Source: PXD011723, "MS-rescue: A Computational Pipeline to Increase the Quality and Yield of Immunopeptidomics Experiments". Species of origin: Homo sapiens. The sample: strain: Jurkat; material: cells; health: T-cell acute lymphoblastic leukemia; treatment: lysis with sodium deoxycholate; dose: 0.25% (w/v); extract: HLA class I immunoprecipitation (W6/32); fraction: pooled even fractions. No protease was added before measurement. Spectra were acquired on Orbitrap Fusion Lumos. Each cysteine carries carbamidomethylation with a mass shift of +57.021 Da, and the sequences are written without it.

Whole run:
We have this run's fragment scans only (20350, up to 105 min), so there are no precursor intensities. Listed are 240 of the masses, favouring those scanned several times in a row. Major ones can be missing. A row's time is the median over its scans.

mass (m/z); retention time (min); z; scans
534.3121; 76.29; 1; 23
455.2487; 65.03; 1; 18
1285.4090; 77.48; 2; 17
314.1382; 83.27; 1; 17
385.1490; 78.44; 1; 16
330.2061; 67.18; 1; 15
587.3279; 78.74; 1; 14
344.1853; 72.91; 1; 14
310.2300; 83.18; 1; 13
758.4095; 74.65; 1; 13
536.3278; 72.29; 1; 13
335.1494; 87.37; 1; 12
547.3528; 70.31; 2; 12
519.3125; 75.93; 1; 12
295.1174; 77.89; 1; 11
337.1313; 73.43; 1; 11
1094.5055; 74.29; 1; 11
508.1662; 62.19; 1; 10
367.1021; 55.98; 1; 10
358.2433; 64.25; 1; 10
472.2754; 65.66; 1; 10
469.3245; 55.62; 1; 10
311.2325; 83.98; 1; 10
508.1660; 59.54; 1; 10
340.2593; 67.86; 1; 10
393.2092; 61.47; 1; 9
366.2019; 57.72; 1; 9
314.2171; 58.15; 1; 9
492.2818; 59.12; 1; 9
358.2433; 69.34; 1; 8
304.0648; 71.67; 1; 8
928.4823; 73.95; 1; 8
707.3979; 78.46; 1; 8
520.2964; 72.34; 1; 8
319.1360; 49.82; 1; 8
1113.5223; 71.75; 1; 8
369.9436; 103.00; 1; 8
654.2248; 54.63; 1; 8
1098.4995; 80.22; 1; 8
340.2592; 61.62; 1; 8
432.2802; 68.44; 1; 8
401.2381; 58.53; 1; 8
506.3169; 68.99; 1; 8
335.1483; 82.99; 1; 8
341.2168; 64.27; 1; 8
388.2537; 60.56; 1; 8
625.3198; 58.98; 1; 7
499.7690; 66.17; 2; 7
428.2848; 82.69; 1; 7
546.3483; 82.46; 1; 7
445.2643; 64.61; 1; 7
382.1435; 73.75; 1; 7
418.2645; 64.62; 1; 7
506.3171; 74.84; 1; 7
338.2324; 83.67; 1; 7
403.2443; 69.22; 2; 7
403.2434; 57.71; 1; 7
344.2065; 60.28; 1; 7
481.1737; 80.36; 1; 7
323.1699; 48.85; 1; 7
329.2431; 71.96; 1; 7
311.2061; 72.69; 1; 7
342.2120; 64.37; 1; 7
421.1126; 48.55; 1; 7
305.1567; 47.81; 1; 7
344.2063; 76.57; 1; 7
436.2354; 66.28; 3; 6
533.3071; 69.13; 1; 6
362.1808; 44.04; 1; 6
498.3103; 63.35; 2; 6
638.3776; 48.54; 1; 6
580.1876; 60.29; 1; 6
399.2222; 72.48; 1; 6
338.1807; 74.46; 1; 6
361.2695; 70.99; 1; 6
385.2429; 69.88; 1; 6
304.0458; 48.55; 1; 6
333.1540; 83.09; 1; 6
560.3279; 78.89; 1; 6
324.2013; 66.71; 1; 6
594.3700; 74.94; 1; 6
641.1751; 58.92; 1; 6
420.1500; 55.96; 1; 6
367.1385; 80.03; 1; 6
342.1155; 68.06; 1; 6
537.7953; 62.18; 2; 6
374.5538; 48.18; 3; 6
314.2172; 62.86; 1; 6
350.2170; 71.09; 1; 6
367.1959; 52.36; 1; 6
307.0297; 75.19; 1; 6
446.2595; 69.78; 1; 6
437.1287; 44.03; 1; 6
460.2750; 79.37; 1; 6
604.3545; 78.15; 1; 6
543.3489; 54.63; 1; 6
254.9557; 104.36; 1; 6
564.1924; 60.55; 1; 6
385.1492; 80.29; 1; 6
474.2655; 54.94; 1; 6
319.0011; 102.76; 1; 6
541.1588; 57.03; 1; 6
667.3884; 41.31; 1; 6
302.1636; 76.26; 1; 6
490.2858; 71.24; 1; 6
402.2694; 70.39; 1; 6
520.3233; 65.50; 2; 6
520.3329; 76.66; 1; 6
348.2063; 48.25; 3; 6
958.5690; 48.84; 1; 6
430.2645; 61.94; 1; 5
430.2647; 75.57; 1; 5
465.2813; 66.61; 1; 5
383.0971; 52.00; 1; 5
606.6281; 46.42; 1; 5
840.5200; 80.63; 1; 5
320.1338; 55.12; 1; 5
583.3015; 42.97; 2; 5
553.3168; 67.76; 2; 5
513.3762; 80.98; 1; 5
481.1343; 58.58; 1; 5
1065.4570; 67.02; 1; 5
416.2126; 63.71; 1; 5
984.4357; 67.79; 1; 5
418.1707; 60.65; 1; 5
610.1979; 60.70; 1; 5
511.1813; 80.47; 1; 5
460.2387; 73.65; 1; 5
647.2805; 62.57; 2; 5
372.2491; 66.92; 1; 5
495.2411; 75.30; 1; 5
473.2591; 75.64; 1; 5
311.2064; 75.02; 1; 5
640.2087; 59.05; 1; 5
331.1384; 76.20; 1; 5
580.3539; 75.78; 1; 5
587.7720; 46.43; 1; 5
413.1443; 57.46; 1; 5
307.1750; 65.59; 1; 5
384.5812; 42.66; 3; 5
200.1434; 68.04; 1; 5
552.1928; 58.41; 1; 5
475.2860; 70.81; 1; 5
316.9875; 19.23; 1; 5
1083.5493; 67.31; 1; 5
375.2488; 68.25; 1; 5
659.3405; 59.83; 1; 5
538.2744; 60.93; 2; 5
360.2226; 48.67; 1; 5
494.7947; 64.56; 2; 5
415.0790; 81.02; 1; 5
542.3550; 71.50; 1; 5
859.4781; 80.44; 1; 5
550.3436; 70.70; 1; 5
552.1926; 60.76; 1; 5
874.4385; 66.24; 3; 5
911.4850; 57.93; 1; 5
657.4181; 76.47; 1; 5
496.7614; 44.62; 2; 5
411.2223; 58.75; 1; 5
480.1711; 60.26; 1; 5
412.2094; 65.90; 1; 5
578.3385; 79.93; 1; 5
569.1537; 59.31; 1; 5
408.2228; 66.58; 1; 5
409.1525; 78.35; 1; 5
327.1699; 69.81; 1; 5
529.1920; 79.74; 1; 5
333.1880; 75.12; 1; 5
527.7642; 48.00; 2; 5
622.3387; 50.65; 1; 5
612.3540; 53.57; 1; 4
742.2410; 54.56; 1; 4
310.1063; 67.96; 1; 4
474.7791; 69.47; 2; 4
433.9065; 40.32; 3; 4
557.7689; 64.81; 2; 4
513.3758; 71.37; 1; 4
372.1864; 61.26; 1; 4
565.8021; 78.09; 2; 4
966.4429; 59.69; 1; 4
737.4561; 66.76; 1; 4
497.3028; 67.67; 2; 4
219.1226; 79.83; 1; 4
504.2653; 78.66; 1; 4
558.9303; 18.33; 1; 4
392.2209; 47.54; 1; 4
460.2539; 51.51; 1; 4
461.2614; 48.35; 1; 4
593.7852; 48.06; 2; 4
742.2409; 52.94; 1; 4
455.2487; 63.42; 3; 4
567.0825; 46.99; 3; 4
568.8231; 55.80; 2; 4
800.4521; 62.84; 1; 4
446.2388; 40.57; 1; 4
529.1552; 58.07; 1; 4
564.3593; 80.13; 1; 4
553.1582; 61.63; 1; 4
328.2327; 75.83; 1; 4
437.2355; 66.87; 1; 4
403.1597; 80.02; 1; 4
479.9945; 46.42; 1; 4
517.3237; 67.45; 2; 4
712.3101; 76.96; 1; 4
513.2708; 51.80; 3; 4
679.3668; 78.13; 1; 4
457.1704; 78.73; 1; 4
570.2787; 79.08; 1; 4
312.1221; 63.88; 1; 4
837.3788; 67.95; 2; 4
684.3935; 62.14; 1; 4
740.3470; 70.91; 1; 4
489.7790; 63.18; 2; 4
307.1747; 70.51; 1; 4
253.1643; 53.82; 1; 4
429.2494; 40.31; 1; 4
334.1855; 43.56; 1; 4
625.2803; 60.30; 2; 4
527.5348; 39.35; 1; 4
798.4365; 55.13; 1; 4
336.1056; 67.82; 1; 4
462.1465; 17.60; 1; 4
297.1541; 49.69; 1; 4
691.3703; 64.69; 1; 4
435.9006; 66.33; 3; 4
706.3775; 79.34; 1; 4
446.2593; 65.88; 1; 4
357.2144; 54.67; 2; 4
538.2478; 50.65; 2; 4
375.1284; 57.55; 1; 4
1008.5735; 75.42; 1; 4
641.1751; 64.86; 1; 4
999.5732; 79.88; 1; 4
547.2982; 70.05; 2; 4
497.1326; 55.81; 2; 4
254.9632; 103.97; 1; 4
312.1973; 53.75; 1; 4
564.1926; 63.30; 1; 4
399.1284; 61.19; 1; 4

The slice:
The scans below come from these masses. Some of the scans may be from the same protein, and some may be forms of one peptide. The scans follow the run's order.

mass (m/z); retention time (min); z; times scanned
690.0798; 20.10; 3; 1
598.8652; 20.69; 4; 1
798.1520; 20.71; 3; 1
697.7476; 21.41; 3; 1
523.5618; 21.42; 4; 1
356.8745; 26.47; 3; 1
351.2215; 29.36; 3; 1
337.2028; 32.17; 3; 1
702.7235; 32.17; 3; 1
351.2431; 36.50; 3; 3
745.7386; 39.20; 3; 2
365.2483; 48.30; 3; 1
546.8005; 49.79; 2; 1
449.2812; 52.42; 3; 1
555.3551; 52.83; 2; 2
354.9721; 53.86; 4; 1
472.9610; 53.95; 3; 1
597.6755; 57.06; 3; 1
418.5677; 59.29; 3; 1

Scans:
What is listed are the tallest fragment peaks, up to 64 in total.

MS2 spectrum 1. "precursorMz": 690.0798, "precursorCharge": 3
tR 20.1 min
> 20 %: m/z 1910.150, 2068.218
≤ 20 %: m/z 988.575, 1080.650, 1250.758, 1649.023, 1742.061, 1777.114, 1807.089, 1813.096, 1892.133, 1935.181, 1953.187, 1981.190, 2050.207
Fragment annotation: {"y9": 988.575, "y16": 1742.061, "y17": 1813.096, "y18": 1910.150, "y19": 1981.190, "b11": 1080.650, "b13": 1250.758, "b18": 1807.089, "b19": 1935.181, "y18-H2O": 1892.133, "precursor": 2068.218}
Proposed peptide: SAPAPKKGSKKAVTKAQKKD (prob. 90%)
From: Histone H2B type 1-C/E/F/G/I (H2BC4, P62807) (or a close relative)

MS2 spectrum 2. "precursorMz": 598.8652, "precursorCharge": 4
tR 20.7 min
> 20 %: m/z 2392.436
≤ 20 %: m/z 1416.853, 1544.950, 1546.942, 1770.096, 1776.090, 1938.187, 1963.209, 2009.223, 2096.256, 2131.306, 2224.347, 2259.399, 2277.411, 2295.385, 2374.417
Fragment annotation: {"y13": 1416.853, "y14": 1544.950, "y16": 1770.096, "y18": 1938.187, "y19": 2009.223, "y20": 2096.256, "y21": 2224.347, "y22": 2295.385, "b16": 1546.942, "b18": 1776.090, "b21": 2131.306, "b22": 2259.399, "precursor": 2392.436}
Proposed peptide: PAKSAPAPKKGSKKAVTKVQKKD (prob. 99%)
From: Histone H2B type 2-F (H2BC18, Q5QNW6)

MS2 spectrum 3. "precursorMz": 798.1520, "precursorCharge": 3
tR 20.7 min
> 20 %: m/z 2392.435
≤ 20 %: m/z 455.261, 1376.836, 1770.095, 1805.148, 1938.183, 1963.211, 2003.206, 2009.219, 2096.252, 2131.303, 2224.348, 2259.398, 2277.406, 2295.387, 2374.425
The same neutral mass as scan 2, at another charge and at about the same time. Shared peaks include that scan's b21, b22, y16, y18, y19, y20, y21 and y22.
Fragment annotation: {"y16": 1770.095, "y18": 1938.183, "y19": 2009.219, "y20": 2096.252, "y21": 2224.348, "y22": 2295.387, "b5": 455.261, "b14": 1376.836, "b20": 2003.206, "b21": 2131.303, "b22": 2259.398, "precursor": 2392.435}
Proposed peptide: PAKSAPAPKKGSKKAVTKVQKKD (prob. 90%)
From: Histone H2B type 2-F (H2BC18, Q5QNW6)

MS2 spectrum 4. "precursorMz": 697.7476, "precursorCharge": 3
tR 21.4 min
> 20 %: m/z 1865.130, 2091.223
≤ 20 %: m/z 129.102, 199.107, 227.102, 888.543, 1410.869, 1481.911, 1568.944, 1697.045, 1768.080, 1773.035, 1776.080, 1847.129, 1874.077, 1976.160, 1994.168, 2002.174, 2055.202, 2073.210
Fragment annotation: {"y14": 1410.869, "y15": 1481.911, "y16": 1568.944, "y17": 1697.045, "y18": 1768.080, "y19": 1865.130, "y20": 1994.168, "b2": 227.102, "b18": 1773.035, "b19": 1874.077, "b20": 2002.174, "y19-H2O": 1847.129, "y20-H2O": 1976.160, "a2": 199.107, "precursor": 2091.223}
Proposed peptide: PEPAKSAPAPKKGSKKAVTKA (prob. 99%)
From: Histone H2B type 1-C/E/F/G/I (H2BC4, P62807) (or a close relative)

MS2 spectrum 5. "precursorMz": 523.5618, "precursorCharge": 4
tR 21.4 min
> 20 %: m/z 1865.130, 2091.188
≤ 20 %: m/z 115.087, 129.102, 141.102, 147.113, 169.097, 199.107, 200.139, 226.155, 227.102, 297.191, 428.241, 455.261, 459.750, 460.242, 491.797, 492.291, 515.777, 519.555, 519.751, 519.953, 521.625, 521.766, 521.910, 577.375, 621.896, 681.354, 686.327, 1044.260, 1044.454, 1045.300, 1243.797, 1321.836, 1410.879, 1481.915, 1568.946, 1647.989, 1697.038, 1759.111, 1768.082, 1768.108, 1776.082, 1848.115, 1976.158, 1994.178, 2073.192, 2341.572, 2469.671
Same neutral mass as scan 4, in a different charge state and at about the same time. Shared peaks include that scan's b2, y14, y15, y16, y17, y18, y19 and y20.
Fragment annotation: {"y9 3+": 297.191, "y12 2+": 621.896, "y14": 1410.879, "y15": 1481.915, "y16": 1568.946, "y17": 1697.038, "y18": 1768.082, "y19": 1865.130, "y20": 1994.178, "b2": 227.102, "b7": 681.354, "y2-H2O": 200.139, "y19-NH3": 1848.115, "y20-H2O": 1976.158, "a2": 199.107, "int(PA-CO)": 141.102, "int(PA)": 169.097, "int(PK)": 226.155, "int(PAKSA)": 455.261}
Proposed peptide: PEPAKSAPAPKKGSKKAVTKA (prob. 99%)
From: Histone H2B type 1-C/E/F/G/I (H2BC4, P62807) (or a close relative)

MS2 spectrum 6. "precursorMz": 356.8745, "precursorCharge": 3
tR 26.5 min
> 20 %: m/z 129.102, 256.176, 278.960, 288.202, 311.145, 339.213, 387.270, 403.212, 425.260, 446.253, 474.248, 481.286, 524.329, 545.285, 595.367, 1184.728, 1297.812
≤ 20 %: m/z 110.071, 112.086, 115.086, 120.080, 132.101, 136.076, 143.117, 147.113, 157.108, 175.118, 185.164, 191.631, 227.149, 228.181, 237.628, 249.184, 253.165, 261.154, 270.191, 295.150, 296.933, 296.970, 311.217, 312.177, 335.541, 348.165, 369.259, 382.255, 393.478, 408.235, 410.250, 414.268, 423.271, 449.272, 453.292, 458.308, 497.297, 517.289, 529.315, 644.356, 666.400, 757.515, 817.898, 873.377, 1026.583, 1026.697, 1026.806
Fragment annotation: {"y2": 312.177, "y3": 425.260, "y4": 524.329, "y5": 595.367, "y6": 666.400, "b2": 256.176, "b3": 403.212, "b4": 474.248, "b4 2+": 237.628, "b5": 545.285, "b6": 644.356, "y2-NH3": 295.150, "y3-NH3": 408.235, "b2-NH3 2+": 120.080, "b3-CH4SO": 339.213, "b4-CH4SO": 410.250, "b5-CH4SO": 481.286, "a2": 228.181, "a4": 446.253, "a5": 517.289, "precursor-CH4SO 3+": 335.541, "int(LR)": 270.191, "int(VLR)": 369.259, "imm. H": 110.071, "imm. R-NH3": 112.086}
Proposed peptide: RVM(ox)AAVLRH (prob. 99%)
From: Chaperone Ric-8B (RIC8B, Q9NVN3)

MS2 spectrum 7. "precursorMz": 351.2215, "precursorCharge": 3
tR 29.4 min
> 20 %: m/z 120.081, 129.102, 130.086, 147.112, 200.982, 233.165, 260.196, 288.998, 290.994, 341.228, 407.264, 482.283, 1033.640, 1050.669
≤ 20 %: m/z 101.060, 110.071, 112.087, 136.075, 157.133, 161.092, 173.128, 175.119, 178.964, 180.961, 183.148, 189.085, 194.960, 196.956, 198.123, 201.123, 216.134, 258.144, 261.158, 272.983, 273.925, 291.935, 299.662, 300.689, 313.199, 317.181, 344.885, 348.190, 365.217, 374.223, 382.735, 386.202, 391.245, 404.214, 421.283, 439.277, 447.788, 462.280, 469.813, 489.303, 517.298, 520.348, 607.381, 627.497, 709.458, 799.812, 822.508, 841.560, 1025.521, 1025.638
Fragment annotation: {"y1": 147.112, "y2": 260.196, "y3": 407.264, "y4": 520.348, "y5": 607.381, "y7": 822.508, "y8 2+": 462.280, "b3": 317.181, "y1-H2O": 129.102, "y1-NH3": 130.086, "b5-NH3 2+": 258.144, "int(SIF)": 348.190, "int(TSKS)": 404.214, "imm. F": 120.081}
Proposed peptide: KTSKSIFLK (prob. 99%)
From: Breast cancer type 2 susceptibility protein (BRCA2, P51587)

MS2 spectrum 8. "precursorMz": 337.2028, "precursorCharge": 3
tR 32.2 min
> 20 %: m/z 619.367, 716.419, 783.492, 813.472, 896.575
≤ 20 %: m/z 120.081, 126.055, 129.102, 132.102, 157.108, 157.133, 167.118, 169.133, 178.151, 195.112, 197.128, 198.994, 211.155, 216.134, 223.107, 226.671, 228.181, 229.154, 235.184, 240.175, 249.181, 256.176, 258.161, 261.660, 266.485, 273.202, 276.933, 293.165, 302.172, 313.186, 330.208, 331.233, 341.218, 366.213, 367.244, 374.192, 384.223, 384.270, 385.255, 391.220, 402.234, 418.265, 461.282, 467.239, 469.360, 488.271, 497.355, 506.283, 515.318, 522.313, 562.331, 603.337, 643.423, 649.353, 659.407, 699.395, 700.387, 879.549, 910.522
Fragment annotation: {"y1": 132.102, "y2": 229.154, "y3": 385.255, "y4": 522.313, "y4 2+": 261.660, "y5": 619.367, "y6": 716.419, "y7": 813.472, "y8": 910.522, "b2": 197.128, "y3-H2O": 367.244, "y6-NH3": 699.395, "a2": 169.133, "int(PP-CO)": 167.118, "int(PP)": 195.112, "int(PHR)": 391.220, "int(PPHR)": 488.271}
Proposed peptide: VPPPPHRPL (prob. 99%)
From: Protein PRRC2C (PRRC2C, Q9Y520)
Likely also present: RVKLPSKAL [z=3] - b2 256.176, y3 331.233, b3 384.270, y4 418.265, b4 497.355, y5 515.318

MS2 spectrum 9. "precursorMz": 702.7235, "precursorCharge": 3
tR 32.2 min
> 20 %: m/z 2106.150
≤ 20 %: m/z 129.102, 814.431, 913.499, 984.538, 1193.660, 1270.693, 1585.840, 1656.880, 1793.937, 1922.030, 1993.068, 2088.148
Fragment annotation: {"y7": 814.431, "y8": 913.499, "y9": 984.538, "y12": 1270.693, "y15": 1585.840, "y16": 1656.880, "y17": 1793.937, "y18": 1922.030, "y19": 1993.068, "b12": 1193.660, "y1-H2O": 129.102, "precursor": 2106.150}
Proposed peptide: LAKHAVSEGTKAVTKYTSSK (prob. 90%)
From: Histone H2B type 1-C/E/F/G/I (H2BC4, P62807) (or a close relative)

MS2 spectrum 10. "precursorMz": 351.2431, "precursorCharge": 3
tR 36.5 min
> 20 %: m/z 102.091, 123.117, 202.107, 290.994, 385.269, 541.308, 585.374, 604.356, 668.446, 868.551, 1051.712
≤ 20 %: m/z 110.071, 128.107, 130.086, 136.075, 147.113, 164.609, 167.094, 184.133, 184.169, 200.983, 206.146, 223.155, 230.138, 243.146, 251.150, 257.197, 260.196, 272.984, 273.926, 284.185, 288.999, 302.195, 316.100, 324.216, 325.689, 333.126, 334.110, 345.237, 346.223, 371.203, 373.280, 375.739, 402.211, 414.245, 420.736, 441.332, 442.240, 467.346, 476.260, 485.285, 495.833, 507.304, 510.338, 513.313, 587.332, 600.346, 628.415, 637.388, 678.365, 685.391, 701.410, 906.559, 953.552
Fragment annotation: no assignments
Proposed peptide: unassigned

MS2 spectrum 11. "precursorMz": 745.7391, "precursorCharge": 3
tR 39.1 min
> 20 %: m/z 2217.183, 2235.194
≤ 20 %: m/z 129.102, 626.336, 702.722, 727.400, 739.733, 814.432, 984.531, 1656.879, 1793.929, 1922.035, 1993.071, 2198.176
Against scan 9, the neutral mass is about 129.05 Da heavier. Recurring here: scan 9's y7, y9, y16, y17, y18 and y19.
Fragment annotation: {"y7": 814.432, "y9": 984.531, "y16": 1656.879, "y17": 1793.929, "y18": 1922.035, "y19": 1993.071, "y20 3+": 702.722, "b12 2+": 626.336, "y1-H2O": 129.102, "precursor-H2O 3+": 739.733, "precursor": 2235.194}
Proposed peptide: ELAKHAVSEGTKAVTKYTSSK (prob. 90%)
From: Histone H2B type 1-C/E/F/G/I (H2BC4, P62807) (or a close relative)

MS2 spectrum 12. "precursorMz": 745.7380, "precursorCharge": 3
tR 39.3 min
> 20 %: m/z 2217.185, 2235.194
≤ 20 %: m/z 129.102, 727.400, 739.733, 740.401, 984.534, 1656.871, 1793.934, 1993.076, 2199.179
The same precursor as scan 11 and at about the same time. Recurring here: scan 11's y9, y16, y17 and y19.
Fragment annotation: {"y9": 984.534, "y16": 1656.871, "y17": 1793.934, "y19": 1993.076, "y1-H2O": 129.102, "precursor-H2O 3+": 739.733, "precursor": 2235.194}
Proposed peptide: ELAKHAVSEGTKAVTKYTSSK (prob. 60%)
From: Histone H2B type 1-C/E/F/G/I (H2BC4, P62807) (or a close relative), if the peptide is right

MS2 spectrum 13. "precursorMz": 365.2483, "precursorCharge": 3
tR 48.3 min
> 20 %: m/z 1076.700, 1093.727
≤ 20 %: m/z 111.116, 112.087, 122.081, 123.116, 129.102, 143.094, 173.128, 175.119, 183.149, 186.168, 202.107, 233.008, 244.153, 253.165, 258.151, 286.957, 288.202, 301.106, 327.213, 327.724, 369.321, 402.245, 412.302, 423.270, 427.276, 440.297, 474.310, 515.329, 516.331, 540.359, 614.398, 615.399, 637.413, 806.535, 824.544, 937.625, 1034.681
Fragment annotation: {"y1": 175.119, "y2": 288.202, "y5 2+": 327.724, "y7": 824.544, "y8": 937.625, "b3": 327.213, "b4": 440.297, "b7": 806.535, "y3-NH3": 427.276, "y4-NH3": 540.359, "y5-NH3": 637.413, "b2-NH3": 253.165, "b4-NH3": 423.270, "a4": 412.302, "precursor": 1093.727, "imm. R-NH3": 112.087}
Proposed peptide: RLGLPLRLR (prob. 99%)
From: Semaphorin-7A (SEMA7A, O75326)

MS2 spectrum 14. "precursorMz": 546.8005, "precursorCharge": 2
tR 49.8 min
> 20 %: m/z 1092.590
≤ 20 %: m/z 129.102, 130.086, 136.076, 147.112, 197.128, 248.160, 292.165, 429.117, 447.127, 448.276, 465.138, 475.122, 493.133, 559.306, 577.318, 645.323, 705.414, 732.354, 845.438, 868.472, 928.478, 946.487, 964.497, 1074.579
Fragment annotation: {"y1": 147.112, "y2": 248.160, "y4": 448.276, "y5": 577.318, "y6": 705.414, "y7": 868.472, "b5": 645.323, "b6": 732.354, "b7": 845.438, "b8": 946.487, "y1-H2O": 129.102, "y1-NH3": 130.086, "y5-H2O": 559.306, "b8-H2O": 928.478, "a2": 197.128, "precursor": 1092.590, "imm. Y": 136.076}
Proposed peptide: (pyro)-QLYKESLTK (prob. 99%)
From: Myosin-10 (MYH10, P35580)

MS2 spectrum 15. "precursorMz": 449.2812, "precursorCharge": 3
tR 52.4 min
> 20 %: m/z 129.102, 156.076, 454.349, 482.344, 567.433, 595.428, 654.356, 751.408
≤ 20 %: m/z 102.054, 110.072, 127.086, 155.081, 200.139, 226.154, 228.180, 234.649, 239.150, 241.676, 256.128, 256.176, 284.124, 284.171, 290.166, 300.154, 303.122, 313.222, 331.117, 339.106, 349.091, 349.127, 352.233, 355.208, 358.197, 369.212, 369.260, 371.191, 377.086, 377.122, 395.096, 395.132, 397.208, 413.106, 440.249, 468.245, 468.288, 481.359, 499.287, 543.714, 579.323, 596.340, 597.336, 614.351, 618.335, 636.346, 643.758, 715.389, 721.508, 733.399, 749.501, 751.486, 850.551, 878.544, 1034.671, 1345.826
Fragment annotation: {"y1": 156.076, "y2": 284.171, "y3": 355.208, "y4": 468.288, "y4 2+": 234.649, "y5": 597.336, "y6": 654.356, "y7": 751.408, "b2": 256.176, "b3": 369.260, "b4": 482.344, "b4 2+": 241.676, "b5": 595.428, "b7": 749.501, "b8": 878.544, "y5-H2O": 579.323, "y5-H2O 2+": 290.166, "y6-H2O": 636.346, "y7-H2O": 733.399, "b2-NH3": 239.150, "b3-NH3": 352.233, "a2": 228.180, "a4": 454.349, "a5": 567.433, "a7": 721.508, "a8": 850.551, "precursor": 1345.826, "int(PG-CO)": 127.086, "int(PG)": 155.081, "int(AK)": 200.139, "int(PGE)": 284.124, "int(GEL)": 300.154, "int(LAK)": 313.222, "int(GELA)": 371.191, "int(LPGE)": 397.208, "int(PGELA)": 468.245, "int(PGELAK)": 596.340, "imm. E": 102.054, "imm. H": 110.072}
Proposed peptide: VRLLLPGELAKH (prob. 99%)
From: Histone H2B type 1-C/E/F/G/I (H2BC4, P62807) (or a close relative)

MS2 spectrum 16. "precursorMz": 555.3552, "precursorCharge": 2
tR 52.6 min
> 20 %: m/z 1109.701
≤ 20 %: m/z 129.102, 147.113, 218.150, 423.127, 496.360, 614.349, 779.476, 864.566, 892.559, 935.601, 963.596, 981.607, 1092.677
Fragment annotation: {"y1": 147.113, "y2": 218.150, "y6": 614.349, "b4": 496.360, "b7": 779.476, "b8": 892.559, "b9": 963.596, "y1-H2O": 129.102, "a8": 864.566, "a9": 935.601, "precursor": 1109.701}
Proposed peptide: RLLLPGELAK (prob. 90%)
From: Histone H2B type 1-C/E/F/G/I (H2BC4, P62807) (or a close relative)

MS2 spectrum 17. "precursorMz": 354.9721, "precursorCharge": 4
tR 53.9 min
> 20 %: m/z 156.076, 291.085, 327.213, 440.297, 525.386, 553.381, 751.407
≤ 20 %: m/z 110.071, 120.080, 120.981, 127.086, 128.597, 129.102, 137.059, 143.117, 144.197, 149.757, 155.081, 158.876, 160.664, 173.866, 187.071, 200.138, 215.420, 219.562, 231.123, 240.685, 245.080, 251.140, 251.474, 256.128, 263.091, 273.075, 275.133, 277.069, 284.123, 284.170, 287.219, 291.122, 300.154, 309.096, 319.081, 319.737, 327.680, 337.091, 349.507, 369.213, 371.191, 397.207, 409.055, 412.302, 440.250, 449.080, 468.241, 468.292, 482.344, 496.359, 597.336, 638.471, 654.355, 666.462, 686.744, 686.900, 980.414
Relative to scan 15, this peptide measures about 71.04 Da heavier. Shared peaks include that scan's y1, y2, y4, y5, y6 and y7. Moved by the same mass: that scan's b2 to 327.213 (b3 here), b3 to 440.297 (b4 here), b4 to 553.381 (b5 here), b5 to 666.462 (b6 here).
Fragment annotation: {"y1": 156.076, "y2": 284.170, "y4": 468.292, "y5": 597.336, "y6": 654.355, "y6 2+": 327.680, "y7": 751.407, "y7 3+": 251.140, "b3": 327.213, "b4": 440.297, "b5": 553.381, "b6": 666.462, "a2": 143.117, "a4": 412.302, "a5": 525.386, "a6": 638.471, "int(PG-CO)": 127.086, "int(PG)": 155.081, "int(GE)": 187.071, "int(AK)": 200.138, "int(PGE)": 284.123, "int(GEL)": 300.154, "int(GELA)": 371.191, "int(LPGE)": 397.207, "int(PGELA)": 468.241, "int(VRLL)": 482.344, "int(RLLL)": 496.359, "imm. H": 110.071}
Proposed peptide: AVRLLLPGELAKH (prob. 99%)
From: Histone H2B type 1-C/E/F/G/I (H2BC4, P62807) (or a close relative)

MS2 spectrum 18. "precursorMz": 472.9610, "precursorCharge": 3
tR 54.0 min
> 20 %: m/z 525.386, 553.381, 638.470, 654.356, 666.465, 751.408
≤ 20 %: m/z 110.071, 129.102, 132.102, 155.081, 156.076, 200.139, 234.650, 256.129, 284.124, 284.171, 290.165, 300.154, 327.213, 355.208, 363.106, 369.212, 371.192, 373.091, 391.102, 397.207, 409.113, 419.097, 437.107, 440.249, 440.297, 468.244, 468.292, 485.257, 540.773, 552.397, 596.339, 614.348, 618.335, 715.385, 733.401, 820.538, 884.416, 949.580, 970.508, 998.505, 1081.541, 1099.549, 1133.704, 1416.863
The same neutral mass as scan 17, at another charge and at about the same time. Recurring here: scan 17's b4, b5, b6, y1, y2, y4, y6 and y7.
Fragment annotation: {"y1": 156.076, "y2": 284.171, "y3": 355.208, "y4": 468.292, "y4 2+": 234.650, "y6": 654.356, "y7": 751.408, "b3": 327.213, "b4": 440.297, "b5": 553.381, "b6": 666.465, "b8": 820.538, "b9": 949.580, "b11": 1133.704, "y5-H2O 2+": 290.165, "y7-H2O": 733.401, "a5": 525.386, "a6": 638.470, "precursor": 1416.863, "int(PG)": 155.081, "int(AK)": 200.139, "int(PGE)": 284.124, "int(GEL)": 300.154, "int(GELA)": 371.192, "int(LPGE)": 397.207, "int(PGELA)": 468.244, "int(PGELAK)": 596.339, "imm. H": 110.071}
Proposed peptide: AVRLLLPGELAKH (prob. 99%)
From: Histone H2B type 1-C/E/F/G/I (H2BC4, P62807) (or a close relative)

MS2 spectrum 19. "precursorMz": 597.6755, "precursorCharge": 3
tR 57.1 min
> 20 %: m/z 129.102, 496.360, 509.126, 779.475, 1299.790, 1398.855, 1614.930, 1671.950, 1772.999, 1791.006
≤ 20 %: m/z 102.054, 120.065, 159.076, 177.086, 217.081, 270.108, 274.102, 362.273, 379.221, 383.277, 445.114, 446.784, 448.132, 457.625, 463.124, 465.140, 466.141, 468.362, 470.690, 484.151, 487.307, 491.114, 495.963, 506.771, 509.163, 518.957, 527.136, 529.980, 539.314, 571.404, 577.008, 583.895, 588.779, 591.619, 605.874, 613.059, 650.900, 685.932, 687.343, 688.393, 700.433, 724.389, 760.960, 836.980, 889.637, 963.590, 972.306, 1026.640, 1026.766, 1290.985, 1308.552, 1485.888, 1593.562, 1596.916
Compared with scan 16, this peptide measures about 681.31 Da heavier. The peaks in common include scan 16's b4, b7 and b9.
Fragment annotation: {"y1": 120.065, "y2": 177.086, "y10 2+": 506.771, "b3": 383.277, "b4": 496.360, "b7": 779.475, "b8 2+": 446.784, "b9": 963.590, "b12": 1299.790, "b13": 1398.855, "b14": 1485.888, "b15": 1614.930, "b16": 1671.950, "y1-H2O": 102.054, "y2-H2O": 159.076, "b11-H2O 2+": 605.874, "b15-H2O": 1596.916, "a4": 468.362, "precursor": 1791.006, "int(SEG)": 274.102}
Proposed peptide: RLLLPGELAKHAVSEGT (prob. 99%)
From: Histone H2B type 1-C/E/F/G/I (H2BC4, P62807) (or a close relative)

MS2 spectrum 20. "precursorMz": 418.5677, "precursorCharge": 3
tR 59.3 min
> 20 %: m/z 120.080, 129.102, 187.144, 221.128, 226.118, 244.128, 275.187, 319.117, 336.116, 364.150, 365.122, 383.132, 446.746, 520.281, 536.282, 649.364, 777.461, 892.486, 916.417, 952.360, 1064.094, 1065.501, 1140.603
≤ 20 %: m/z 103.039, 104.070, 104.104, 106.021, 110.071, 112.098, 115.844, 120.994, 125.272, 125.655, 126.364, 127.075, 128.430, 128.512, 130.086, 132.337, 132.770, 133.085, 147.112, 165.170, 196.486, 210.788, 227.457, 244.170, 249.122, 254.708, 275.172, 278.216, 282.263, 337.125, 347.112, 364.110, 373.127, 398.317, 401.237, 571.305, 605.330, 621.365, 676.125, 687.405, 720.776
Fragment annotation: {"y1": 147.112, "y2": 275.172, "y4": 536.282, "y5": 649.364, "y6": 777.461, "y7": 892.486, "y7 2+": 446.746, "y8 2+": 520.281, "y9": 1140.603, "b5": 605.330, "y1-H2O": 129.102, "y1-NH3": 130.086, "a2": 187.144, "int(TFD)": 364.150, "imm. F": 120.080}
Proposed peptide: ITFDKIFNQK (prob. 99%)
From: G protein-coupled receptor kinase 3 (GRK3, P35626)

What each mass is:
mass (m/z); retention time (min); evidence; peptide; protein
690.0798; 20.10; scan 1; SAPAPKKGSKKAVTKAQKKD; H2BC4 (or a close relative)
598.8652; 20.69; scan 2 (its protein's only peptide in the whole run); PAKSAPAPKKGSKKAVTKVQKKD; H2BC18 (rests on one peptide)
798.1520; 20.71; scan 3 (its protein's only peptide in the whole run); PAKSAPAPKKGSKKAVTKVQKKD; H2BC18 (rests on one peptide)
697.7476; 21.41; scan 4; PEPAKSAPAPKKGSKKAVTKA; H2BC4 (or a close relative)
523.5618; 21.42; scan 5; PEPAKSAPAPKKGSKKAVTKA; H2BC4 (or a close relative)
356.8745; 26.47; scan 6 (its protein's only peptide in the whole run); RVM(ox)AAVLRH; RIC8B (rests on one peptide)
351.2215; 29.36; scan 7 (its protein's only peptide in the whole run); KTSKSIFLK; BRCA2 (rests on one peptide)
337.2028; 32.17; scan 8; VPPPPHRPL; PRRC2C
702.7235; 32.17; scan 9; LAKHAVSEGTKAVTKYTSSK; H2BC4 (or a close relative)
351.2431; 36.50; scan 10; unlabelled; -
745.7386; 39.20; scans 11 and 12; ELAKHAVSEGTKAVTKYTSSK; H2BC4 (or a close relative)
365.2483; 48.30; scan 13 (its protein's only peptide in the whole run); RLGLPLRLR; SEMA7A (rests on one peptide)
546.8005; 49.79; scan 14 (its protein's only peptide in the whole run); (pyro)-QLYKESLTK; MYH10 (rests on one peptide)
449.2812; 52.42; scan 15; VRLLLPGELAKH; H2BC4 (or a close relative)
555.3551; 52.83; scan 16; RLLLPGELAK; H2BC4 (or a close relative)
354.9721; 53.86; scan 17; AVRLLLPGELAKH; H2BC4 (or a close relative)
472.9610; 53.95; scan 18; AVRLLLPGELAKH; H2BC4 (or a close relative)
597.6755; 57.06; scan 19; RLLLPGELAKHAVSEGT; H2BC4 (or a close relative)
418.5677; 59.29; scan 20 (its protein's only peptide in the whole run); ITFDKIFNQK; GRK3 (rests on one peptide)

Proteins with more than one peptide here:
- Scans 1, 4, 5, 9, 11, 15, 16, 17, 18 and 19: 8 peptides of Histone H2B type 1-C/E/F/G/I (H2BC4, P62807). These scans cover residues 2-26 and 98-126 of its 126 residues. Each could also come from a close relative. Scan 12 may belong here too.